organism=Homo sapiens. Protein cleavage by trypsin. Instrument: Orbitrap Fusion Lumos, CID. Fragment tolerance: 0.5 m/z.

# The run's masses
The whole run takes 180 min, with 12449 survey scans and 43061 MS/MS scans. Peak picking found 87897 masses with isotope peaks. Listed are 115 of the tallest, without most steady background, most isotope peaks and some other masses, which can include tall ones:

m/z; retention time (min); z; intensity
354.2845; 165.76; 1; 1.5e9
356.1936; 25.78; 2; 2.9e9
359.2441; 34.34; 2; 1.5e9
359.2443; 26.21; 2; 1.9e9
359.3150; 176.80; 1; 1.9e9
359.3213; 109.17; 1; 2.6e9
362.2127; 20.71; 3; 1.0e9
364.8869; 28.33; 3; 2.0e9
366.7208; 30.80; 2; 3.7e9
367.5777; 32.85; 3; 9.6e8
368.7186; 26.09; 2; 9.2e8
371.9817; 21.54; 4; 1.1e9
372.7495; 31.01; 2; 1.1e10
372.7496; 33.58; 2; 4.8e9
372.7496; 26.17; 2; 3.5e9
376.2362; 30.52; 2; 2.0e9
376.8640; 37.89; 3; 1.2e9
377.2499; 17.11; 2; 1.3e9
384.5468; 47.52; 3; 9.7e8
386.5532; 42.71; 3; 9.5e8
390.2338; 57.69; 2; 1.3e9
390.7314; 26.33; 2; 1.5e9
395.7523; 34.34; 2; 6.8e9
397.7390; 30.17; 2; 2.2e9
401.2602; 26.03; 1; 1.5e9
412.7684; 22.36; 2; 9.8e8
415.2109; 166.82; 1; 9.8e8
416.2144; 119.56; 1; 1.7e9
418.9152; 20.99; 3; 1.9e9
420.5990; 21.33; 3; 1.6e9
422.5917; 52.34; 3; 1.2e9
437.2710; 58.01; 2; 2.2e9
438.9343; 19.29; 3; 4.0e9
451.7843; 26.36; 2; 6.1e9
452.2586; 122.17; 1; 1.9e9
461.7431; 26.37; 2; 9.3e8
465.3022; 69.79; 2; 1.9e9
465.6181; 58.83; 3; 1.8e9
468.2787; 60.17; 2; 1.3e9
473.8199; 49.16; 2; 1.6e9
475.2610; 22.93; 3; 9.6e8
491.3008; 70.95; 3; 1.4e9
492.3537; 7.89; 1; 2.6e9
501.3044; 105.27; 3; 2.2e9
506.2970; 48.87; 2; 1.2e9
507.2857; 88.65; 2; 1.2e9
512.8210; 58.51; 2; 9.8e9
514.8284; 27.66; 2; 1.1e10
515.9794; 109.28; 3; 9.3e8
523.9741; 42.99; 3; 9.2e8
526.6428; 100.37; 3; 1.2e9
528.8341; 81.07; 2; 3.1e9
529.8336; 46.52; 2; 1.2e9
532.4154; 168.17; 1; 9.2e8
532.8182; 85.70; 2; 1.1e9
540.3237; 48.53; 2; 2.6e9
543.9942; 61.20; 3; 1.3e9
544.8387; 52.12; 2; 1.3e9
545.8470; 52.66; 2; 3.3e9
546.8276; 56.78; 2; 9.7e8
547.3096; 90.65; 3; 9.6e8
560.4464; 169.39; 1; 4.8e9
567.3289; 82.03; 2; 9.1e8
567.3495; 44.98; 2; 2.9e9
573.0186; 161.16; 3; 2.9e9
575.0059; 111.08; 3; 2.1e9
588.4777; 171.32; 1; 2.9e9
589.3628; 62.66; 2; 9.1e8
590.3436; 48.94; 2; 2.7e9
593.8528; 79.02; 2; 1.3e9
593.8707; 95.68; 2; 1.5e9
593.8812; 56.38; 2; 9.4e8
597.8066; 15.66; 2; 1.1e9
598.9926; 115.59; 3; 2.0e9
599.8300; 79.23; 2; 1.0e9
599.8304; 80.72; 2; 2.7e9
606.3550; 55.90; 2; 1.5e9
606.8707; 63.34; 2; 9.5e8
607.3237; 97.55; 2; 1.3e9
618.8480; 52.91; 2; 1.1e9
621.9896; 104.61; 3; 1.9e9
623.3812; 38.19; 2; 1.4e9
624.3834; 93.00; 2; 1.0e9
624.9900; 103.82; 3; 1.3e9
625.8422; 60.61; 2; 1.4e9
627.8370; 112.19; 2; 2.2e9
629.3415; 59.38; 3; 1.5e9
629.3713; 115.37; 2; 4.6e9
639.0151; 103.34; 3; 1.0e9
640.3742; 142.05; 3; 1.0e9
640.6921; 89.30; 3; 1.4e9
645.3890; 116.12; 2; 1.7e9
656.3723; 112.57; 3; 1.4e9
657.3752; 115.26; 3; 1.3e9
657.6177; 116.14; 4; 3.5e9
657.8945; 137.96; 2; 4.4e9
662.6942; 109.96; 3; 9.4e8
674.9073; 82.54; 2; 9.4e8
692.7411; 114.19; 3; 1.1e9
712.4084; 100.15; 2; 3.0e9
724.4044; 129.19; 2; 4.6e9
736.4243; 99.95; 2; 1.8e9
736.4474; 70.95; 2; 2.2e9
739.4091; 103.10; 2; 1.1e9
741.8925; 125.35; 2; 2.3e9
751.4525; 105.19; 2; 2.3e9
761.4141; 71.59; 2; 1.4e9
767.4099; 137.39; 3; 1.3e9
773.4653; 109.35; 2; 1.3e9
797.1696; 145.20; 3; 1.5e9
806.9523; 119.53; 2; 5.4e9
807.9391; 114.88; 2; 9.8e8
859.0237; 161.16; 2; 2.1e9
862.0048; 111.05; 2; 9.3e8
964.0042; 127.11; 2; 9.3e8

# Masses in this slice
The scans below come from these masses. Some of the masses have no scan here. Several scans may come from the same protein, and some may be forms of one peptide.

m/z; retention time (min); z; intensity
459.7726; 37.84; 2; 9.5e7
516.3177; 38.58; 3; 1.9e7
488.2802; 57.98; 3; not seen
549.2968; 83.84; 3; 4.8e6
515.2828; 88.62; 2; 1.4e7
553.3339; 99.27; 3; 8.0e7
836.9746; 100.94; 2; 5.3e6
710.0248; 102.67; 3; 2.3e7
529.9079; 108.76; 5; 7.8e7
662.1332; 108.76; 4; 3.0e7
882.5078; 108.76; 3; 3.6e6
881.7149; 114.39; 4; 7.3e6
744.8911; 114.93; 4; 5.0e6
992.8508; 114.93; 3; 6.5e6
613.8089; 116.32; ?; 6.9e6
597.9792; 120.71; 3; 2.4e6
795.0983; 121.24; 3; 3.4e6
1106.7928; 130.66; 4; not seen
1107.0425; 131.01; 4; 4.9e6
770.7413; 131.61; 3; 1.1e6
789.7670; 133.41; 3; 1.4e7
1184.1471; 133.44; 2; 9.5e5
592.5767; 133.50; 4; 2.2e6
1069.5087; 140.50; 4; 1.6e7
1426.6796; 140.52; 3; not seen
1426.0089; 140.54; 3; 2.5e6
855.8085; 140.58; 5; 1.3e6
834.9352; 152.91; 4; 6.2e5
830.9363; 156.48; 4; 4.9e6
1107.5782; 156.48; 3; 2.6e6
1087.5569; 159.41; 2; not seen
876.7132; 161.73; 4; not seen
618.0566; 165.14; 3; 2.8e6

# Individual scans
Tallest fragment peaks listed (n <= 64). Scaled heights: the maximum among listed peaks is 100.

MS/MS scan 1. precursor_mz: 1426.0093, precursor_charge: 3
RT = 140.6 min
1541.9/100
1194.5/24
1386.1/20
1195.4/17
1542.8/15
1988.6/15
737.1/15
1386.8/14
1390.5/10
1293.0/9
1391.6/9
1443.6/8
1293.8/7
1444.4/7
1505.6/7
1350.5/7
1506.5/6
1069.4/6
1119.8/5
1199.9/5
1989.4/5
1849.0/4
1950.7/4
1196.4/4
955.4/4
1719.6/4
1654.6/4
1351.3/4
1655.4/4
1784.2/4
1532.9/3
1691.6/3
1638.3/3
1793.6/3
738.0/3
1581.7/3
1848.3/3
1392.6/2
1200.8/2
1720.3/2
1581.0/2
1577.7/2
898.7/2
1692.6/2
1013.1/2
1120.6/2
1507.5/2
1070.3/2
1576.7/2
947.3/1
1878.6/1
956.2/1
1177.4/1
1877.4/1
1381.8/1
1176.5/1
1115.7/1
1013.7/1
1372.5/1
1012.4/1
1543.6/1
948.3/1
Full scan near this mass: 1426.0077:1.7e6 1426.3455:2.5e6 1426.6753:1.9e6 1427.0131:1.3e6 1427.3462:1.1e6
Peptide matches:
1) (tmt)-APPPVFYN(deam)K(tmt)PPEIDITC(cam)WDADPVPEEEEGFEGGD (confidence 0.45)
2) (tmt)-APPPVFYNK(tmt)PPEIDITC(cam)WDADPVPEEEEGFEGGD picked at isotope +1 (confidence 0.05)
3) another sequence or form (confidence 0.50)
Identified fragments under the best match:
y11 1194.5
y11 isotope 1195.4
b18^2+ 1293.0
b20^2+ 1386.1
y13 1390.5
y13 isotope 1391.6
b21^2+ 1443.6
y14 1505.6
y14 isotope 1506.5
b23-H2O^2+ 1532.9
b23^2+ 1541.9
y26^2+ 1581.0
y27^2+ 1638.3
y16 1691.6
y16 isotope 1692.6
y29^2+ 1793.6
b28^2+ 1848.3
b30^2+ 1950.7
y33^2+ 1988.6

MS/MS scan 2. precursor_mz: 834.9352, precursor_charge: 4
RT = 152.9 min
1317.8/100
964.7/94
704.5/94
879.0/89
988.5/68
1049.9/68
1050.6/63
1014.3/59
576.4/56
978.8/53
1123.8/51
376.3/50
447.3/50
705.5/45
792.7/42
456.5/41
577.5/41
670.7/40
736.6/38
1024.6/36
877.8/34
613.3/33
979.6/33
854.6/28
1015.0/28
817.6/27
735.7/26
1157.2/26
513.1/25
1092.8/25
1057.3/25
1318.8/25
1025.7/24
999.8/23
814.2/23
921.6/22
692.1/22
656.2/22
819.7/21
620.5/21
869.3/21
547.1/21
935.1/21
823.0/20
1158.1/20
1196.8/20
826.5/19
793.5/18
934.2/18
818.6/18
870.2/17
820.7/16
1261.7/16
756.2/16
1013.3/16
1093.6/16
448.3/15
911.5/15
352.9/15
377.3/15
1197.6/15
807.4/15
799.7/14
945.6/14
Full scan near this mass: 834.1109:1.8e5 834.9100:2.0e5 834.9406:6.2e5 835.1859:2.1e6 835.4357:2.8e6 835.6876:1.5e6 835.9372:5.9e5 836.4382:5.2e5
Peptide matches:
1) (tmt)-IAAQLQGIEADMLDQEAAFM(ox)QIQEAK(tmt) (confidence 0.99)
Identified fragments:
y4^2+ 352.9
y1 376.3
y1 isotope 377.3
y2 447.3
y2 isotope 448.3
y7^2+ 547.1
y3 576.4
b4 613.3
y8^2+ 620.5
y4 704.5
y4 isotope 705.5
y11^2+ 756.2
b13^2+ 792.7
y5 817.6
y5 isotope 818.6
b6 854.6
y13^2+ 877.8
b7 911.5
y14^2+ 934.2
y6 945.6
b16^2+ 978.8
y15^2+ 999.8
b17^2+ 1014.3
b8 1024.6
b8 isotope 1025.7
b18^2+ 1049.9
y16^2+ 1057.3
y17^2+ 1092.8
y18^2+ 1157.2
b20^2+ 1196.8

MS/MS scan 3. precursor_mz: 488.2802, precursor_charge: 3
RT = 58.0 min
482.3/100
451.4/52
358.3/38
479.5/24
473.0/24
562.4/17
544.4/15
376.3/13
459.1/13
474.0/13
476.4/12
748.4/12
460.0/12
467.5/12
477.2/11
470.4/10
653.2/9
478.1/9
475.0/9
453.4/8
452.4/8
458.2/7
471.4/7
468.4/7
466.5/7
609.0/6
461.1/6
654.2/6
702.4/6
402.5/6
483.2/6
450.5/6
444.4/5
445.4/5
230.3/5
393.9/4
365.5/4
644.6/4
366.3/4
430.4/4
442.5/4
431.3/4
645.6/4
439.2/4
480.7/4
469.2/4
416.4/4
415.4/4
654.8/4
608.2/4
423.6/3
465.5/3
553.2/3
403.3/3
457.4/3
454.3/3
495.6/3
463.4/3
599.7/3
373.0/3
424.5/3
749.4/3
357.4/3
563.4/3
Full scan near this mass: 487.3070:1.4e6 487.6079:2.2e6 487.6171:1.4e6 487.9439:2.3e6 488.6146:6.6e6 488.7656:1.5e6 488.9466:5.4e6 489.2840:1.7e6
Peptide matches:
1) (tmt)-DNSNSLQVK(tmt) (confidence 0.50)
2) another sequence or form (confidence 0.50)
Identified fragments:
y4^2+ or y1-H2O 358.3
y1 376.3
b2 or y6^2+ 459.1
precursor-H2O^3+ 482.3
b8^2+ 544.4

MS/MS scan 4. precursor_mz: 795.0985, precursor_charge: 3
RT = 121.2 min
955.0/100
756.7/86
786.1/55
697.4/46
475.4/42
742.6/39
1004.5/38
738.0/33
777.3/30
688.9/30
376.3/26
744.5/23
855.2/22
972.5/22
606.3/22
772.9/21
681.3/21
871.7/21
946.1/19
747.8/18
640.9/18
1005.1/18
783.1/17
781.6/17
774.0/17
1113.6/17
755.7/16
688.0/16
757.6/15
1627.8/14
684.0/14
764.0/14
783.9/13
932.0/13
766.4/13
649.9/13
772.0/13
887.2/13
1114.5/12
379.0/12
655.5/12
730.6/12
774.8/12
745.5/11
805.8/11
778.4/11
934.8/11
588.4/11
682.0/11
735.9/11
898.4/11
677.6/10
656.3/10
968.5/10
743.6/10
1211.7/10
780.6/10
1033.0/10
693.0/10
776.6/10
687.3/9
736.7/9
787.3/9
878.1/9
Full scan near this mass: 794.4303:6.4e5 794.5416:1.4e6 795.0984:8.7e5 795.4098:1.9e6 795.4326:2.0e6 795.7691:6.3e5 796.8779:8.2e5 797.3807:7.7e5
Peptide matches:
1) (tmt)-SDM(ox)YILNESLTDPAIVK(tmt) (confidence 0.99)
Identified fragments:
y1 376.3
y5^2+ 379.0
y2 475.4
y3 588.4
b8^2+ 606.3
b9-H2O^2+ 640.9
b9^2+ 649.9
b10-H2O^2+ 697.4
b4 742.6
b4 isotope 743.6
y5 756.7
y5 isotope 757.6
y6 871.7
b14^2+ 898.4
b15-H2O^2+ 946.1
b15^2+ 955.0
b6 968.5
y7 972.5
b16^2+ 1004.5
b8 1211.7
b12 1627.8

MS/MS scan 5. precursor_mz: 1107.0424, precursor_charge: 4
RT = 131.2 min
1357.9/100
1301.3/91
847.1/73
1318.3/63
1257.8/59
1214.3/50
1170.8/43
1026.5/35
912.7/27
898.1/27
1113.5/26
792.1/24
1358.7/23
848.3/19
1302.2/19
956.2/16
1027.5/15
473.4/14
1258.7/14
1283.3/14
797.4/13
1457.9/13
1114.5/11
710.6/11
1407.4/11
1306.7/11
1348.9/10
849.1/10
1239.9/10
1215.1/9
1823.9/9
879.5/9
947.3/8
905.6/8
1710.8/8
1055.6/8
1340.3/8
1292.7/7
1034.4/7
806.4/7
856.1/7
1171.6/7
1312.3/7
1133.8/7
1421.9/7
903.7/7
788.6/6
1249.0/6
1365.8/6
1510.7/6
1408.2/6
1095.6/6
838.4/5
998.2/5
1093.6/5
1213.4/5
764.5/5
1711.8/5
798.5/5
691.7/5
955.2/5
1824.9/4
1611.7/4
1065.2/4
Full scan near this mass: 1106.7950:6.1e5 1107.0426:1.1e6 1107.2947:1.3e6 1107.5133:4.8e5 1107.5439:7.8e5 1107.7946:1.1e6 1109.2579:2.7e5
Peptide matches:
1) (tmt)-INC(cam)FDFSPNGETVISSSDDDSIVLYDC(cam)QEGK(tmt)PK(tmt) picked at isotope +1 (confidence 0.90)
Identified fragments:
y2 473.4
y8^2+ 710.6
b4 764.5
y9^2+ 792.1
b5 879.5
y11^2+ 898.1
y20^3+ 905.6
b14^2+ 912.7
b15^2+ 956.2
y13^2+ 998.2
b6 1026.5
b6 isotope 1027.5
y14^2+ 1055.6
b7-H2O 1095.6
b7 1113.5
b7 isotope 1114.5
y27^3+ 1133.8
y16^2+ 1170.8
y17^2+ 1214.3
y18^2+ 1257.8
y19^2+ 1301.3
b9-H2O or b22-H2O^2+ 1306.7
y20-H2O^2+ 1348.9
y20^2+ 1357.9
y21^2+ 1407.4
b24^2+ 1421.9
y22^2+ 1457.9
b11 1510.7
b12 1611.7
b13 1710.8
b13 isotope 1711.8
b14 1823.9
b14 isotope 1824.9

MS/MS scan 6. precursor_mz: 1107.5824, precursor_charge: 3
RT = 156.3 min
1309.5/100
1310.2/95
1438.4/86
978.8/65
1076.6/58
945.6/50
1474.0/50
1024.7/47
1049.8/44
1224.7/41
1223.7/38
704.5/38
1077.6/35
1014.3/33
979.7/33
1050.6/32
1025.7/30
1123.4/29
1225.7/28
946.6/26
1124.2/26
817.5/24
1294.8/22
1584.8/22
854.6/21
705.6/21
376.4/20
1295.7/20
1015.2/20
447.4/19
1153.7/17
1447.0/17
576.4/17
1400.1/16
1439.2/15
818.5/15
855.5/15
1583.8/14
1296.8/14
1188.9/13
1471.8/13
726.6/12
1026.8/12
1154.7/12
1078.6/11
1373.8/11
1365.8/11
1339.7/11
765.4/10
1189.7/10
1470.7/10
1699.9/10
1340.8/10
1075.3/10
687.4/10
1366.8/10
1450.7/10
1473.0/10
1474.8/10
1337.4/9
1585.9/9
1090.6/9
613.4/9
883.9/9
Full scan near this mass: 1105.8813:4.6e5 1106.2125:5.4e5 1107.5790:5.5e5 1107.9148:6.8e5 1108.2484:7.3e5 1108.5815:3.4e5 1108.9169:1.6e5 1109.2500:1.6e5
Against scan 2, the neutral mass is about 15.99 Da lighter. Recurring here: scan 2's b17^2+, b18^2+, y1, y2, y3, y4, y5 and y6. Shifted by that mass, divided by the ion's charge: that scan's b20^2+ to 1188.9.
Peptide matches:
1) (tmt)-IAAQLQGIEADMLDQEAAFMQIQEAK(tmt) (confidence 0.99)
Identified fragments:
y1 376.4
y2 447.4
y3 576.4
b4 613.4
y4-NH3 687.4
y4 704.5
y4 isotope 705.6
b5 726.6
y5 817.5
y5 isotope 818.5
b6 854.6
b6 isotope 855.5
y6 945.6
y6 isotope 946.6
b16^2+ 978.8
b17^2+ 1014.3
b8 1024.7
b8 isotope 1025.7
b18^2+ 1049.8
y7 1076.6
y7 isotope 1077.6
b19^2+ 1123.4
b9 1153.7
b9 isotope 1154.7
b20^2+ 1188.9
y8 1223.7
b10 1224.7
b10 isotope 1225.7
y9 1294.8
y9 isotope 1295.7
b22^2+ 1309.5
b11 1339.7
b11 isotope 1340.8
y10 1365.8
y10 isotope 1366.8
b12 1470.7
b13 1583.8

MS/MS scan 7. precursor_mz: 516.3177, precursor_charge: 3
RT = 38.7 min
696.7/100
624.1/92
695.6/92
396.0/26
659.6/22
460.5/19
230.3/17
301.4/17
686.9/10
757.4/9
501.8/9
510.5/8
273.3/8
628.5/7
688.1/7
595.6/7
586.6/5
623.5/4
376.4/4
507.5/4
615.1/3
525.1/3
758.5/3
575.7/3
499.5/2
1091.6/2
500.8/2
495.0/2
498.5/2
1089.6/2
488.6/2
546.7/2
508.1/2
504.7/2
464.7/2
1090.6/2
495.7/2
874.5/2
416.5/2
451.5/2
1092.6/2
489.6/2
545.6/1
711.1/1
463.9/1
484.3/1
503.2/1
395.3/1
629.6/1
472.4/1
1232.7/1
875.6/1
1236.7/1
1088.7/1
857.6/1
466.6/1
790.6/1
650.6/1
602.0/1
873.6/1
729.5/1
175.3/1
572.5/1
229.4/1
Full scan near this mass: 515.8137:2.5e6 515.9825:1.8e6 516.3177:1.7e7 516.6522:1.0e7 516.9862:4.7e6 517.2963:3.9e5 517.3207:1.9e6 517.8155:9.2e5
Peptide matches:
1) (tmt)-APTEEGK(tmt)K(tmt) (confidence 0.99)
Identified fragments:
a1 273.3
b1 301.4
y1 376.4
y3^2+ 396.0
y4^2+ 460.5
b3 499.5
precursor-H2O^3+ 510.5
y5^2+ 525.1
y6^2+ 575.7
b7^2+ 586.6
y7-H2O^2+ 615.1
y7^2+ 624.1
b4 628.5
b4 isotope 629.6
b5 757.4
b5 isotope 758.5

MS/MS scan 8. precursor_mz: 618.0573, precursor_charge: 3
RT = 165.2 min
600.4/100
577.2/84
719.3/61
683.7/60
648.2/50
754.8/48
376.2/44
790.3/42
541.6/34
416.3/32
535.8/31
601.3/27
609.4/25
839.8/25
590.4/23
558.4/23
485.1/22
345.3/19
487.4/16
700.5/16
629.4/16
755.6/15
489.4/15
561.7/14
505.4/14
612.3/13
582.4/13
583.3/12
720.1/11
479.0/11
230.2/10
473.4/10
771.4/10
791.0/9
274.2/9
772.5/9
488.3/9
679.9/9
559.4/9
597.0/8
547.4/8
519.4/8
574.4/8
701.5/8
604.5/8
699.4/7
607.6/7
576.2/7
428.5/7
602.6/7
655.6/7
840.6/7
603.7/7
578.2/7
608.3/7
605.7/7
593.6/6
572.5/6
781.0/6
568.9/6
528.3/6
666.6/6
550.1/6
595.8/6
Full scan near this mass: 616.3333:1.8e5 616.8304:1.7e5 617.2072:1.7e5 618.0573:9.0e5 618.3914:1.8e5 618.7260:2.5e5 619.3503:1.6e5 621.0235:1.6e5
Peptide matches:
1) (tmt)-SLALLGALLAAAAAAAVR (confidence 0.90)
Identified fragments:
y2 274.2
y3 345.3
y4 416.3
a3 473.4
y5 487.4
b9^2+ 541.6
y6 558.4
y6 isotope 559.4
b10^2+ 577.2
y7 629.4
b12^2+ 648.2
b13^2+ 683.7
y8 700.5
y8 isotope 701.5
b14^2+ 719.3
b15^2+ 754.8
y9 771.4
b16^2+ 790.3
b17^2+ 839.8

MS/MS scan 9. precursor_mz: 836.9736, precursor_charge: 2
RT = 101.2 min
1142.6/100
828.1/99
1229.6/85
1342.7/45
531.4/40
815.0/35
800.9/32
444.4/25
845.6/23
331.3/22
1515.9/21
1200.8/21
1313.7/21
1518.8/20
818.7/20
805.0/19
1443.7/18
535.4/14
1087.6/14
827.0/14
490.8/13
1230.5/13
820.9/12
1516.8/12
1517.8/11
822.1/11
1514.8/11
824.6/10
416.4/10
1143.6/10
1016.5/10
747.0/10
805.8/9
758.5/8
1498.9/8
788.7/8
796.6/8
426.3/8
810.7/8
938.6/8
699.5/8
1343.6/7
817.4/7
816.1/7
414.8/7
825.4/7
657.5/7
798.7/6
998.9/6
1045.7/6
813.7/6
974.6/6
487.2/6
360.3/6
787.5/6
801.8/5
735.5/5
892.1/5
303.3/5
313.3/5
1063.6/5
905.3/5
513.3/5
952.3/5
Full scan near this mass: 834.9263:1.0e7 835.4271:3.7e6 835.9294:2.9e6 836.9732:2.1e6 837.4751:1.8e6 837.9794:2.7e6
Peptide matches:
1) (tmt)-TISPAESTALLQGR (confidence 0.99)
Identified fragments:
a1 303.3
b1 331.3
y3 360.3
a2 416.4
b2-H2O 426.3
b2 444.4
b3-H2O 513.3
b3 531.4
y6 657.5
b5 699.5
y7 758.5
precursor-H2O^2+ 828.1
y8 845.6
y9 974.6
b8 1016.5
b9 1087.6
y11 1142.6
y11 isotope 1143.6
b10 1200.8
y12 1229.6
y12 isotope 1230.5
b11 1313.7
y13 1342.7
y13 isotope 1343.6
b13 1498.9

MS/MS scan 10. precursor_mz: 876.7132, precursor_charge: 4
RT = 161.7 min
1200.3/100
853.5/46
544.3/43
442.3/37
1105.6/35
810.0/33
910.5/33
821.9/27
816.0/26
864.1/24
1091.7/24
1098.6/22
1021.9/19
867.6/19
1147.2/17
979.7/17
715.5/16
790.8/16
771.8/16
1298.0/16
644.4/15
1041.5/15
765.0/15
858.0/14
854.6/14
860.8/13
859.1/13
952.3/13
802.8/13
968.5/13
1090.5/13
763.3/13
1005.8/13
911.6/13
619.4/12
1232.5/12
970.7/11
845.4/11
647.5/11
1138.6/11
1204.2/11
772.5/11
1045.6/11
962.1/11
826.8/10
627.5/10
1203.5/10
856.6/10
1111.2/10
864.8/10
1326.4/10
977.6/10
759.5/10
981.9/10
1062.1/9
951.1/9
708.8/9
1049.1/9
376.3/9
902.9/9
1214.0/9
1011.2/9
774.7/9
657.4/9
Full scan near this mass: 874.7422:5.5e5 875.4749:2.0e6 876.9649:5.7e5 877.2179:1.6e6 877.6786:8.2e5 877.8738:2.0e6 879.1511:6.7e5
Peptide matches:
1) (tmt)-STLITDGSTPINLFNTAFGLLGMGPEGQPLGR (confidence 0.90)
Identified fragments:
y4 442.3
y6 627.5
b4 644.4
y15^2+ 765.0
y8 853.5
y8 isotope 854.6
y9 910.5
y9 isotope 911.6
y10 1041.5
b18^2+ 1062.1
b19^2+ 1090.5
y11 1098.6
b9 1105.6
b20^2+ 1147.2
y23^2+ 1200.3
b24^2+ 1326.4

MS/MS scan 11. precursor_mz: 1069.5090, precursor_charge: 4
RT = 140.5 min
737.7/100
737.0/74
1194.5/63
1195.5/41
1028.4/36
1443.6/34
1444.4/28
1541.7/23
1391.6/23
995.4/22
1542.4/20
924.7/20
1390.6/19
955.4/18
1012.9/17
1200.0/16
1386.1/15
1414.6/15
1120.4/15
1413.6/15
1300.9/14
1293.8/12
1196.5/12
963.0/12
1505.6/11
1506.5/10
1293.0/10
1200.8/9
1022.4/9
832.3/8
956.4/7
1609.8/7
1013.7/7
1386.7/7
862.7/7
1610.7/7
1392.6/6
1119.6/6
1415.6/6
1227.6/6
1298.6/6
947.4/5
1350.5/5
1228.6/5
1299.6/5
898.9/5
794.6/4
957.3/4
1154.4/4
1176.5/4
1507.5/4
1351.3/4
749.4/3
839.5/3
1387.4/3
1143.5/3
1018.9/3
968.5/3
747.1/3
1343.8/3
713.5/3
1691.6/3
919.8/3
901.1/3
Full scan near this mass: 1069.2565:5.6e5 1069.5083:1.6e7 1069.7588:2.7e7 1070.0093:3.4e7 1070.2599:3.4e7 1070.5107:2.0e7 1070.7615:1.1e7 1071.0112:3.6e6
Peptide matches:
1) (tmt)-APPPVFYNK(tmt)PPEIDITC(cam)WDADPVPEEEEGFEGGD (confidence 0.90)
Identified fragments:
b9^2+ 737.0
y8 839.5
b13^2+ 955.4
y9 968.5
b14^2+ 1012.9
y11-H2O 1176.5
y11 1194.5
y11 isotope 1195.5
b17^2+ 1200.0
b18^2+ 1293.0
b20^2+ 1386.1
y13 1390.6
b21^2+ 1443.6
y14 1505.6
y14 isotope 1506.5
b23^2+ 1541.7
y16 1691.6

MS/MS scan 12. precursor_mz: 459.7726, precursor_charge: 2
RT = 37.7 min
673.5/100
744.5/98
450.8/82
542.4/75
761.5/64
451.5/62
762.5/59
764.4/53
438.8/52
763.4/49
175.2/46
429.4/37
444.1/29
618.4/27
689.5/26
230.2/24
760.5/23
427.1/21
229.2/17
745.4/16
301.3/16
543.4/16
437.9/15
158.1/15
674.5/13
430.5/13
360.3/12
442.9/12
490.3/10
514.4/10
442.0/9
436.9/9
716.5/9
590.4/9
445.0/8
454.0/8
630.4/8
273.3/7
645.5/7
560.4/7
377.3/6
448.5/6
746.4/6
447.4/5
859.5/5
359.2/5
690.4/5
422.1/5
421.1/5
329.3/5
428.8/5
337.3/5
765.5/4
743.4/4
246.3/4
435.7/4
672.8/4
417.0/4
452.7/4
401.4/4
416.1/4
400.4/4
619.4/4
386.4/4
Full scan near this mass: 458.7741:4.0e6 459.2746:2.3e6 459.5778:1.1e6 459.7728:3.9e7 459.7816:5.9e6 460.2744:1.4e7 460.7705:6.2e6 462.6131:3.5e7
Peptide matches:
1) (tmt)-AGMALAR (confidence 0.95)
Identified fragments:
y1-NH3 158.1
y1 175.2
y2-NH3 229.2
y2 246.3
a1 273.3
b1 301.3
y3 359.2
precursor-H2O^2+ 450.8
b4 560.4
y6 618.4
y6 isotope 619.4
a5 645.5
b5 673.5
b5 isotope 674.5
a6 716.5
b6 744.5
b6 isotope 745.4

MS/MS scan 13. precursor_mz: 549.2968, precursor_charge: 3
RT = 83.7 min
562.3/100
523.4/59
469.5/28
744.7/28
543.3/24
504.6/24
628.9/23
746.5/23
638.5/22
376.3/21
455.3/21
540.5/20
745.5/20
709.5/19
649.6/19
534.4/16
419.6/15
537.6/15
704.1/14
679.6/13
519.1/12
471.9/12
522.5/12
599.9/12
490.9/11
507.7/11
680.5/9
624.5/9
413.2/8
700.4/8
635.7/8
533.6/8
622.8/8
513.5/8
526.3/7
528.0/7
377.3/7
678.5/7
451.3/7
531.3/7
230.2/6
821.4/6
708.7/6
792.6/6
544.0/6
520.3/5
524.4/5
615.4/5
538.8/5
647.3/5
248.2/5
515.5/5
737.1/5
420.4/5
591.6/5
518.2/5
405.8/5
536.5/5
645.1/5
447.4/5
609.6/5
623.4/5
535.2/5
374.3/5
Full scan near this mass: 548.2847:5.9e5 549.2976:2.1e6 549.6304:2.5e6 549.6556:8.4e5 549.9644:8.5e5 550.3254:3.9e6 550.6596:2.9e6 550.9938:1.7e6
Peptide matches:
1) (tmt)-REYC(cam)VADFK(tmt) (confidence 0.99)
Identified fragments:
y1 376.3
y1 isotope 377.3
b4^2+ 419.6
b5^2+ 469.5
b2 515.5
y2 523.4
y2 isotope 524.4
b7^2+ 562.3
y3 638.5
b3 678.5
y4 709.5

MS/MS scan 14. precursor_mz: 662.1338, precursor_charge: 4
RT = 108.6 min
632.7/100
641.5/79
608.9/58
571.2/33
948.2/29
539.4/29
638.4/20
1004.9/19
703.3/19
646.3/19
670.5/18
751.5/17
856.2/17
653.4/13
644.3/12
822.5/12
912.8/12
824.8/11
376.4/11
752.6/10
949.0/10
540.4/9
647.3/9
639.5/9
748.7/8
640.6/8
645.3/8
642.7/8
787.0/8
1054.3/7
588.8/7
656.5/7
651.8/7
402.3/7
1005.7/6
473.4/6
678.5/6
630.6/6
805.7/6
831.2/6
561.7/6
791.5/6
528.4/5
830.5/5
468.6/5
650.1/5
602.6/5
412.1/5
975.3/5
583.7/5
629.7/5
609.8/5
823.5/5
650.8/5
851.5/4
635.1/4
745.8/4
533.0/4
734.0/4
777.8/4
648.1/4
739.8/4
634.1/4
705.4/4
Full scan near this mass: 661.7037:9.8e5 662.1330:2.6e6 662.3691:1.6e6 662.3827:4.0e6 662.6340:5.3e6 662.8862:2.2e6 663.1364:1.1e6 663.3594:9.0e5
Peptide matches:
1) (tmt)-REDK(tmt)SPIAPEELALVHNLR (confidence 0.99)
Identified fragments:
y6^2+ 376.4
y3 402.3
y9^2+ 533.0
y4 539.4
y4 isotope 540.4
b11^3+ 571.2
b12^3+ 608.9
b13^3+ 632.7
y5 638.4
y5 isotope 639.5
y11^2+ 646.3
b14^3+ 670.5
b15^3+ 703.3
y6 751.5
y6 isotope 752.6
b10^2+ 791.5
y7 822.5
y7 isotope 823.5
b18^3+ 824.8
b11^2+ 856.2
b12^2+ 912.8
b13^2+ 948.2
b14^2+ 1004.9
b15^2+ 1054.3

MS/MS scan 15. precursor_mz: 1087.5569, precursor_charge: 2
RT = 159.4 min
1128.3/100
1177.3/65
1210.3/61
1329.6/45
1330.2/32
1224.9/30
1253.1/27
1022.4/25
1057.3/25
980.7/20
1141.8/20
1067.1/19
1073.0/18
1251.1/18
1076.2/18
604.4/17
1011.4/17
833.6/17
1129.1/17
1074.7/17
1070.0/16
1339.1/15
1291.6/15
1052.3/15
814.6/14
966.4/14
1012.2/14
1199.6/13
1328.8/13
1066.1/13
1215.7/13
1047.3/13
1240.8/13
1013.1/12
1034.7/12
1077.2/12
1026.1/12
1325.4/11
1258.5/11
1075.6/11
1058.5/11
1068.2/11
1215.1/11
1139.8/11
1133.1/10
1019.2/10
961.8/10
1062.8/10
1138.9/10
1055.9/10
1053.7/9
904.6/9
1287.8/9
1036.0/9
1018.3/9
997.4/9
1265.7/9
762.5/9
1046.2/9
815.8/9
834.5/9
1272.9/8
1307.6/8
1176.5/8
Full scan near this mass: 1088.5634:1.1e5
Peptide matches: unidentified

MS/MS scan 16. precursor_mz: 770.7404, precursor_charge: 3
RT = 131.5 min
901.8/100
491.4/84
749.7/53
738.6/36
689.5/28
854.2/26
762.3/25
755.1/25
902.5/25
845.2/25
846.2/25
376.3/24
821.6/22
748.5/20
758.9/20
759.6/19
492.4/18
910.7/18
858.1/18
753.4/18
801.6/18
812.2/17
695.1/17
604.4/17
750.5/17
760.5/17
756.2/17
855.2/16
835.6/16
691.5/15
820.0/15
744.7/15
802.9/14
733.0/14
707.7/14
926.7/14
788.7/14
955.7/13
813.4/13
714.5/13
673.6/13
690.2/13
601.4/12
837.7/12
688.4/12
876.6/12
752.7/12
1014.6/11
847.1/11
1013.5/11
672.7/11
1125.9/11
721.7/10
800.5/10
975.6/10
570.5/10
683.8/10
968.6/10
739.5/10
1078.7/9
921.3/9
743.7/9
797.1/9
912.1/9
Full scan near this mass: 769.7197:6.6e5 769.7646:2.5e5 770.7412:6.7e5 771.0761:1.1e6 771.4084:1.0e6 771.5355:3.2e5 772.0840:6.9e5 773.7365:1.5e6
Peptide matches:
1) VVALSMSPVDDTFISGSLDK(tmt) (confidence 0.90)
Identified fragments:
y1 376.3
y2 491.4
y2 isotope 492.4
b6 601.4
y3 604.4
b7 688.4
y4 691.5
b14^2+ 738.6
y5 748.5
y13^2+ 812.2
y6 835.6
b17^2+ 854.2
b18-H2O^2+ 901.8
b18^2+ 910.7
y15^2+ 921.3
y8-NH3 1078.7

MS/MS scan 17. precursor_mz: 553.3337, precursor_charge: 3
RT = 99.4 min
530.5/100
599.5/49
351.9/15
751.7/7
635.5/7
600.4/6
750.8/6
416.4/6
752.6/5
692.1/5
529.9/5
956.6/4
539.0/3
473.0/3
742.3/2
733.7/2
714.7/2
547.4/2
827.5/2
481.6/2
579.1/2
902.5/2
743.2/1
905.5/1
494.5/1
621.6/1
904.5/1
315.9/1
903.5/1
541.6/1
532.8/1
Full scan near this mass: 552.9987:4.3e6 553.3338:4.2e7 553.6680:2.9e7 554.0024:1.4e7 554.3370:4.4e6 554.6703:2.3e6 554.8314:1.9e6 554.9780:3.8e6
Peptide matches:
1) (tmt)-K(tmt)DELDPLLTR (confidence 0.99)
Identified fragments:
b2^2+ 351.9
b3^2+ 416.4
b4^2+ 473.0
b5^2+ 530.5
y5 599.5
y5 isotope 600.4
b7^2+ 635.5
b8^2+ 692.1
b9-H2O^2+ 733.7
y8 956.6

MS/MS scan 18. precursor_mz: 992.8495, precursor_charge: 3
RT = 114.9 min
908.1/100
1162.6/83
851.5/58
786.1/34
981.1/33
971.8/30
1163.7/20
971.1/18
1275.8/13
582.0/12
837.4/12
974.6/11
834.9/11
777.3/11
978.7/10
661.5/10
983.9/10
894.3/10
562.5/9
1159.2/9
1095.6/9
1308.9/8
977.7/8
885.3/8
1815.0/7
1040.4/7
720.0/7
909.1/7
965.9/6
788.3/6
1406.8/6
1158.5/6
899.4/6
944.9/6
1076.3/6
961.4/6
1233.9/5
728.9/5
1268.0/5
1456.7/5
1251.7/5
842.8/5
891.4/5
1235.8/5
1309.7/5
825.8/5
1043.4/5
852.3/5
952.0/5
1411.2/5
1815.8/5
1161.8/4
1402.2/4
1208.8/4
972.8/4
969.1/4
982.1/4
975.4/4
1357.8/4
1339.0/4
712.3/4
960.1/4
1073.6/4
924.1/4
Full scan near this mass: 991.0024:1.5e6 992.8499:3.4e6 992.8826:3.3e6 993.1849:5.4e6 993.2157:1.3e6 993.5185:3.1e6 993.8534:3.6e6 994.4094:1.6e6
Peptide matches:
1) (tmt)-RETYTFENSVNMLPSSTEVSVK(tmt) (confidence 0.99)
Identified fragments:
y3 562.5
y9^2+ 582.0
y4 661.5
b10^2+ 728.9
b11-H2O^2+ or b11-NH3^2+ 777.3
b11^2+ 786.1
b12^2+ 851.5
b13^2+ 908.1
y7 978.7
y9 1162.6
y9 isotope 1163.7
b20^2+ 1251.7
y10 1275.8
b9 1357.8
y11 1406.8
b10 1456.7
b13 1815.0
b13 isotope 1815.8

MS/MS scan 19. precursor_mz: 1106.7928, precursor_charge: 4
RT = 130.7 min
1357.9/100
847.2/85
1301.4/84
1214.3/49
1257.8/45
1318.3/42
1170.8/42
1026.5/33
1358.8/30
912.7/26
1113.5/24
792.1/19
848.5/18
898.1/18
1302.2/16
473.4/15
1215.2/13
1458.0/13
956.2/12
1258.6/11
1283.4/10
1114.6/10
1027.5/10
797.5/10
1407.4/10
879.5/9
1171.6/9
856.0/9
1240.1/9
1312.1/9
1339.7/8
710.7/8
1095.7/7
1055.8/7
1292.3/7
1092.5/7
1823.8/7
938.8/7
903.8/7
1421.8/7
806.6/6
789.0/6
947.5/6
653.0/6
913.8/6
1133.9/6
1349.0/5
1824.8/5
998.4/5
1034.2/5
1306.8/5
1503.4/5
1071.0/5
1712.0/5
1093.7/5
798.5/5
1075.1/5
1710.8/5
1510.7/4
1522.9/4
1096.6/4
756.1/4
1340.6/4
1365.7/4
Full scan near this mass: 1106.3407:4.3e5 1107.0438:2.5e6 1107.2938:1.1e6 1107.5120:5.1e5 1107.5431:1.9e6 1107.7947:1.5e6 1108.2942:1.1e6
Peptide matches:
1) (tmt)-INC(cam)FDFSPNGETVISSSDDDSIVLYDC(cam)QEGK(tmt)PK(tmt) (confidence 0.99)
Identified fragments:
y2 473.4
y7^2+ 653.0
y8^2+ 710.7
y9^2+ 792.1
y10^2+ 848.5
b13^2+ 856.0
b5 879.5
y11^2+ 898.1
b14^2+ 912.7
y21^3+ 938.8
b15^2+ 956.2
b6 1026.5
b6 isotope 1027.5
y14^2+ 1055.8
b7 1113.5
b7 isotope 1114.6
y27^3+ 1133.9
y16^2+ 1170.8
y17^2+ 1214.3
y18^2+ 1257.8
y19-H2O^2+ 1292.3
y19^2+ 1301.4
y20^2+ 1357.9
y21^2+ 1407.4
b24^2+ 1421.8
y22^2+ 1458.0
b25^2+ 1503.4
b11 1510.7
b13 1710.8
b13 isotope 1712.0
b14 1823.8
b14 isotope 1824.8

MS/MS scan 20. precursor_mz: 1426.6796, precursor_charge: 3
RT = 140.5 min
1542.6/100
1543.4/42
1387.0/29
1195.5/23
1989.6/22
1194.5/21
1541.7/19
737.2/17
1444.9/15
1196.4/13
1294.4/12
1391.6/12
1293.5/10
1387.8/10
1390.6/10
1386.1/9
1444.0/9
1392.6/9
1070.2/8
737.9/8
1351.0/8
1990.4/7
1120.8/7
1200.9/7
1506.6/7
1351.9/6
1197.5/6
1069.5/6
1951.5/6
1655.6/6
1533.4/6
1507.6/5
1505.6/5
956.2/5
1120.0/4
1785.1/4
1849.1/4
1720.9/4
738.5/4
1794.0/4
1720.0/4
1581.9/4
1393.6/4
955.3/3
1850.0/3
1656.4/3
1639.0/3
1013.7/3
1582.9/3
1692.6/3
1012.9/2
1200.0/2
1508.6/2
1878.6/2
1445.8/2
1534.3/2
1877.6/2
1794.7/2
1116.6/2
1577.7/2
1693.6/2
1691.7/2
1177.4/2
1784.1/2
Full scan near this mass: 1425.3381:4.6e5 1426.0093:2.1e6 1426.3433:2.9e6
Peptide matches:
1) (tmt)-APPPVFYN(deam)K(tmt)PPEIDITC(cam)WDADPVPEEEEGFEGGD picked at isotope +2 (confidence 0.85)
2) another sequence or form (confidence 0.15)
Identified fragments:
b9^2+ 737.2
b8 1116.6
y11 1194.5
y12 1293.5
b19^2+ 1351.0
b20^2+ 1386.1
y13 1390.6
b21^2+ 1444.0
y14 1505.6
b23^2+ 1541.7
y16 1691.7

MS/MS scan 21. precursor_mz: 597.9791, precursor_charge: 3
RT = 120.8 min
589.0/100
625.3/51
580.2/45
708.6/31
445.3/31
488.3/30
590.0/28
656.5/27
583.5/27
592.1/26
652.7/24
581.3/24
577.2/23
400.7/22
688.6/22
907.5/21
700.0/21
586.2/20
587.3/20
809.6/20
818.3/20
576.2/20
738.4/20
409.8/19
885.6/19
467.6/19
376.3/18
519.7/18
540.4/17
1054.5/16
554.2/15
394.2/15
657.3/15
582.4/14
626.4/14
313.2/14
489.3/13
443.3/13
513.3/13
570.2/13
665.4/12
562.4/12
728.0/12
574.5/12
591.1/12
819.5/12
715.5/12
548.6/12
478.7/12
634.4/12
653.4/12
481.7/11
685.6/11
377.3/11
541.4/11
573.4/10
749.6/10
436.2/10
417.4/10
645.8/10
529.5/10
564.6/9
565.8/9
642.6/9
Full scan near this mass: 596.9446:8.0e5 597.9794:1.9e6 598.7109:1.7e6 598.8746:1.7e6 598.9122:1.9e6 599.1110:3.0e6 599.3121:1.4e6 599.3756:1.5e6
Peptide matches:
1) (tmt)-ESGMTTAFIHALER (confidence 0.99)
Identified fragments:
y3 417.4
y7^2+ 443.3
b7-H2O^2+ 445.3
y4 488.3
y4 isotope 489.3
y9^2+ 529.5
y10^2+ 580.2
y5 625.3
y5 isotope 626.4
b4 634.4
b11^2+ 688.6
y13-H2O^2+ 708.6
y6 738.4
b13^2+ 809.6
b7 907.5
b8 1054.5

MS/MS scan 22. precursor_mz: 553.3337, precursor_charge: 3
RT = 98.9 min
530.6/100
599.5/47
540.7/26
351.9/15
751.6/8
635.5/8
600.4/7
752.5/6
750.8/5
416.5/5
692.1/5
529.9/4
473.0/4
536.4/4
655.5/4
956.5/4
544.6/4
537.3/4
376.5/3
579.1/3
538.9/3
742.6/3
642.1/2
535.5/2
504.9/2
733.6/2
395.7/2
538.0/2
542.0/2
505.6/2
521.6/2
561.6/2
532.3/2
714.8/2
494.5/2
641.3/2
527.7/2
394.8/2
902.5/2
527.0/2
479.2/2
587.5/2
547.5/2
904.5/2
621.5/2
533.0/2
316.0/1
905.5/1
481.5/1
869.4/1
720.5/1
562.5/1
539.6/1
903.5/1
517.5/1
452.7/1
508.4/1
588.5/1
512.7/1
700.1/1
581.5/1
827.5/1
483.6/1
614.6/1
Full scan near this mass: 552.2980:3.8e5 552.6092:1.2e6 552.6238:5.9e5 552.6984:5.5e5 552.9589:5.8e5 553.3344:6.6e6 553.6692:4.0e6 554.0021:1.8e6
Same precursor as scan 17. The peaks in common include scan 17's b2^2+, b4^2+, b5^2+, b7^2+, b8^2+, y5 and y8.
Peptide matches:
1) (tmt)-K(tmt)DELDPLLTR (confidence 0.99)
Identified fragments:
b2^2+ 351.9
b4^2+ 473.0
b5^2+ 530.6
y9^2+ 536.4
b6^2+ 579.1
y5 599.5
y5 isotope 600.4
b7^2+ 635.5
b8^2+ 692.1
b9^2+ 742.6
y8 956.5

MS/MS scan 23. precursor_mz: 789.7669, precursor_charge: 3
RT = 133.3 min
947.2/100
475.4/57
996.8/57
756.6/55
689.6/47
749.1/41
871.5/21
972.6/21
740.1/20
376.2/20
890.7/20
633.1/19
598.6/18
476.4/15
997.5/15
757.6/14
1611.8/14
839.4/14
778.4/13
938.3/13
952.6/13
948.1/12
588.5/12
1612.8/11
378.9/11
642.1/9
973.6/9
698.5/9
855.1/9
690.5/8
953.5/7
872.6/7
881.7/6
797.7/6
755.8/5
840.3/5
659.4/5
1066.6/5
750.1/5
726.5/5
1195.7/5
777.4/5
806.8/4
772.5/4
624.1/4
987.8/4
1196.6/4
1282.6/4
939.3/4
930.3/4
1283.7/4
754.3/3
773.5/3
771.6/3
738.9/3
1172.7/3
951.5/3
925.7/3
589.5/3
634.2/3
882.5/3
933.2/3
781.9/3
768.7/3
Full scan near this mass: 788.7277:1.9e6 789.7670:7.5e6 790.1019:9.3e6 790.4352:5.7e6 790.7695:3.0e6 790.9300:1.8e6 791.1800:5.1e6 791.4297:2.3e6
Compared with scan 4, this peptide measures about 15.99 Da lighter. Recurring here: scan 4's y1, y2, y3, y5, y5^2+, y6 and y7. Moved by the same mass, divided by the ion's charge: that scan's b4 to 726.5, b6 to 952.6, b8^2+ to 598.6, b9^2+ to 642.1, b12 to 1611.8.
Peptide matches:
1) (tmt)-SDMYILNESLTDPAIVK(tmt) (confidence 0.99)
Identified fragments:
y1 376.2
y5^2+ 378.9
y2 475.4
y2 isotope 476.4
y3 588.5
b8^2+ 598.6
b9^2+ 642.1
y4 659.4
b10-H2O^2+ 689.6
b10^2+ 698.5
b4 726.5
b11-H2O^2+ 740.1
b11^2+ 749.1
y5 756.6
y5 isotope 757.6
b5 839.4
b5 isotope 840.3
b13^2+ 855.1
y6 871.5
y6 isotope 872.6
b14^2+ 890.7
b15-H2O^2+ 938.3
b15^2+ 947.2
b6 952.6
b6 isotope 953.5
y7 972.6
y7 isotope 973.6
b16^2+ 996.8
b7 1066.6
y9 1172.7
b9 1282.6
b9 isotope 1283.7
b12 1611.8
b12 isotope 1612.8

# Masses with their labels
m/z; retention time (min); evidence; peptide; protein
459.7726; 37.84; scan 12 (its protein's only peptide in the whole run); (tmt)-AGMALAR; CABIN1 (or a close relative) (rests on one peptide)
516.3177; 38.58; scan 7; (tmt)-APTEEGK(tmt)K(tmt); DAP3
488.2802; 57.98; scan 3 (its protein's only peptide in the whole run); (tmt)-DNSNSLQVK(tmt) (uncertain); RASGRP2, if the peptide is right (rests on one peptide)
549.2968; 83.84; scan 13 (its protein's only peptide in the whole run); (tmt)-REYC(cam)VADFK(tmt); CDKAL1 (rests on one peptide)
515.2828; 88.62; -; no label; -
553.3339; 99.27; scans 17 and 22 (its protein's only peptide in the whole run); (tmt)-K(tmt)DELDPLLTR; CWC22 (rests on one peptide)
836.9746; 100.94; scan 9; (tmt)-TISPAESTALLQGR; CENPC
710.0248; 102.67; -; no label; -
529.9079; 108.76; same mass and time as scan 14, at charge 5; (tmt)-REDK(tmt)SPIAPEELALVHNLR; DAP3
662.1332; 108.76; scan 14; (tmt)-REDK(tmt)SPIAPEELALVHNLR; DAP3
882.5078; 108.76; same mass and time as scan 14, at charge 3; (tmt)-REDK(tmt)SPIAPEELALVHNLR; DAP3
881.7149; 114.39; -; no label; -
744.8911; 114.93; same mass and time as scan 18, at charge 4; (tmt)-RETYTFENSVNMLPSSTEVSVK(tmt); CENPC
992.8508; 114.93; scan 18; (tmt)-RETYTFENSVNMLPSSTEVSVK(tmt); CENPC
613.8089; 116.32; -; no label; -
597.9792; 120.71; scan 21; (tmt)-ESGMTTAFIHALER; DENND4C
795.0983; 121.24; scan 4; (tmt)-SDM(ox)YILNESLTDPAIVK(tmt); EXOSC10
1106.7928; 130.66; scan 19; (tmt)-INC(cam)FDFSPNGETVISSSDDDSIVLYDC(cam)QEGK(tmt)PK(tmt); WDR82
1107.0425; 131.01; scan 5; (tmt)-INC(cam)FDFSPNGETVISSSDDDSIVLYDC(cam)QEGK(tmt)PK(tmt) picked at isotope +1; WDR82
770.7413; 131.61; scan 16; VVALSMSPVDDTFISGSLDK(tmt); WDR82
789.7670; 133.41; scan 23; (tmt)-SDMYILNESLTDPAIVK(tmt); EXOSC10
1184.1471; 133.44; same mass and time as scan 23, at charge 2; (tmt)-SDMYILNESLTDPAIVK(tmt); EXOSC10
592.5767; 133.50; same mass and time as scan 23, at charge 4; (tmt)-SDMYILNESLTDPAIVK(tmt); EXOSC10
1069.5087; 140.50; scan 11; (tmt)-APPPVFYNK(tmt)PPEIDITC(cam)WDADPVPEEEEGFEGGD; DBN1
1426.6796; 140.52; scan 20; (tmt)-APPPVFYN(deam)K(tmt)PPEIDITC(cam)WDADPVPEEEEGFEGGD picked at isotope +2; DBN1
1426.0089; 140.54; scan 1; (tmt)-APPPVFYN(deam)K(tmt)PPEIDITC(cam)WDADPVPEEEEGFEGGD (only a guess); DBN1, if the peptide is right
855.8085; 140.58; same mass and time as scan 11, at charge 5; (tmt)-APPPVFYNK(tmt)PPEIDITC(cam)WDADPVPEEEEGFEGGD; DBN1
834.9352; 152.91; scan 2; (tmt)-IAAQLQGIEADMLDQEAAFM(ox)QIQEAK(tmt); GOLGA3
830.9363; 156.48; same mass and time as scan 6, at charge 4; (tmt)-IAAQLQGIEADMLDQEAAFMQIQEAK(tmt); GOLGA3
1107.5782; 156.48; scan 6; (tmt)-IAAQLQGIEADMLDQEAAFMQIQEAK(tmt); GOLGA3
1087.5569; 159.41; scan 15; no label; -
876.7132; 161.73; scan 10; (tmt)-STLITDGSTPINLFNTAFGLLGMGPEGQPLGR; MVP
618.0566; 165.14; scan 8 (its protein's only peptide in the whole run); (tmt)-SLALLGALLAAAAAAAVR; SELENON (rests on one peptide)

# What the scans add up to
- Scans 5, 16 and 19: 2 peptides of WD repeat-containing protein 82 (WDR82, Q6UXN9). These scans cover residues 24-56 and 110-129 of its 313 residues.
- Scans 7 and 14: 2 peptides of Small ribosomal subunit protein mS29 (DAP3, P51398). These scans cover residues 276-294 and 371-378 of its 398 residues.
- Scans 9 and 18: 2 peptides of Centromere protein C (CENPC, Q03188). These scans cover residues 181-202 and 331-344 of its 943 residues.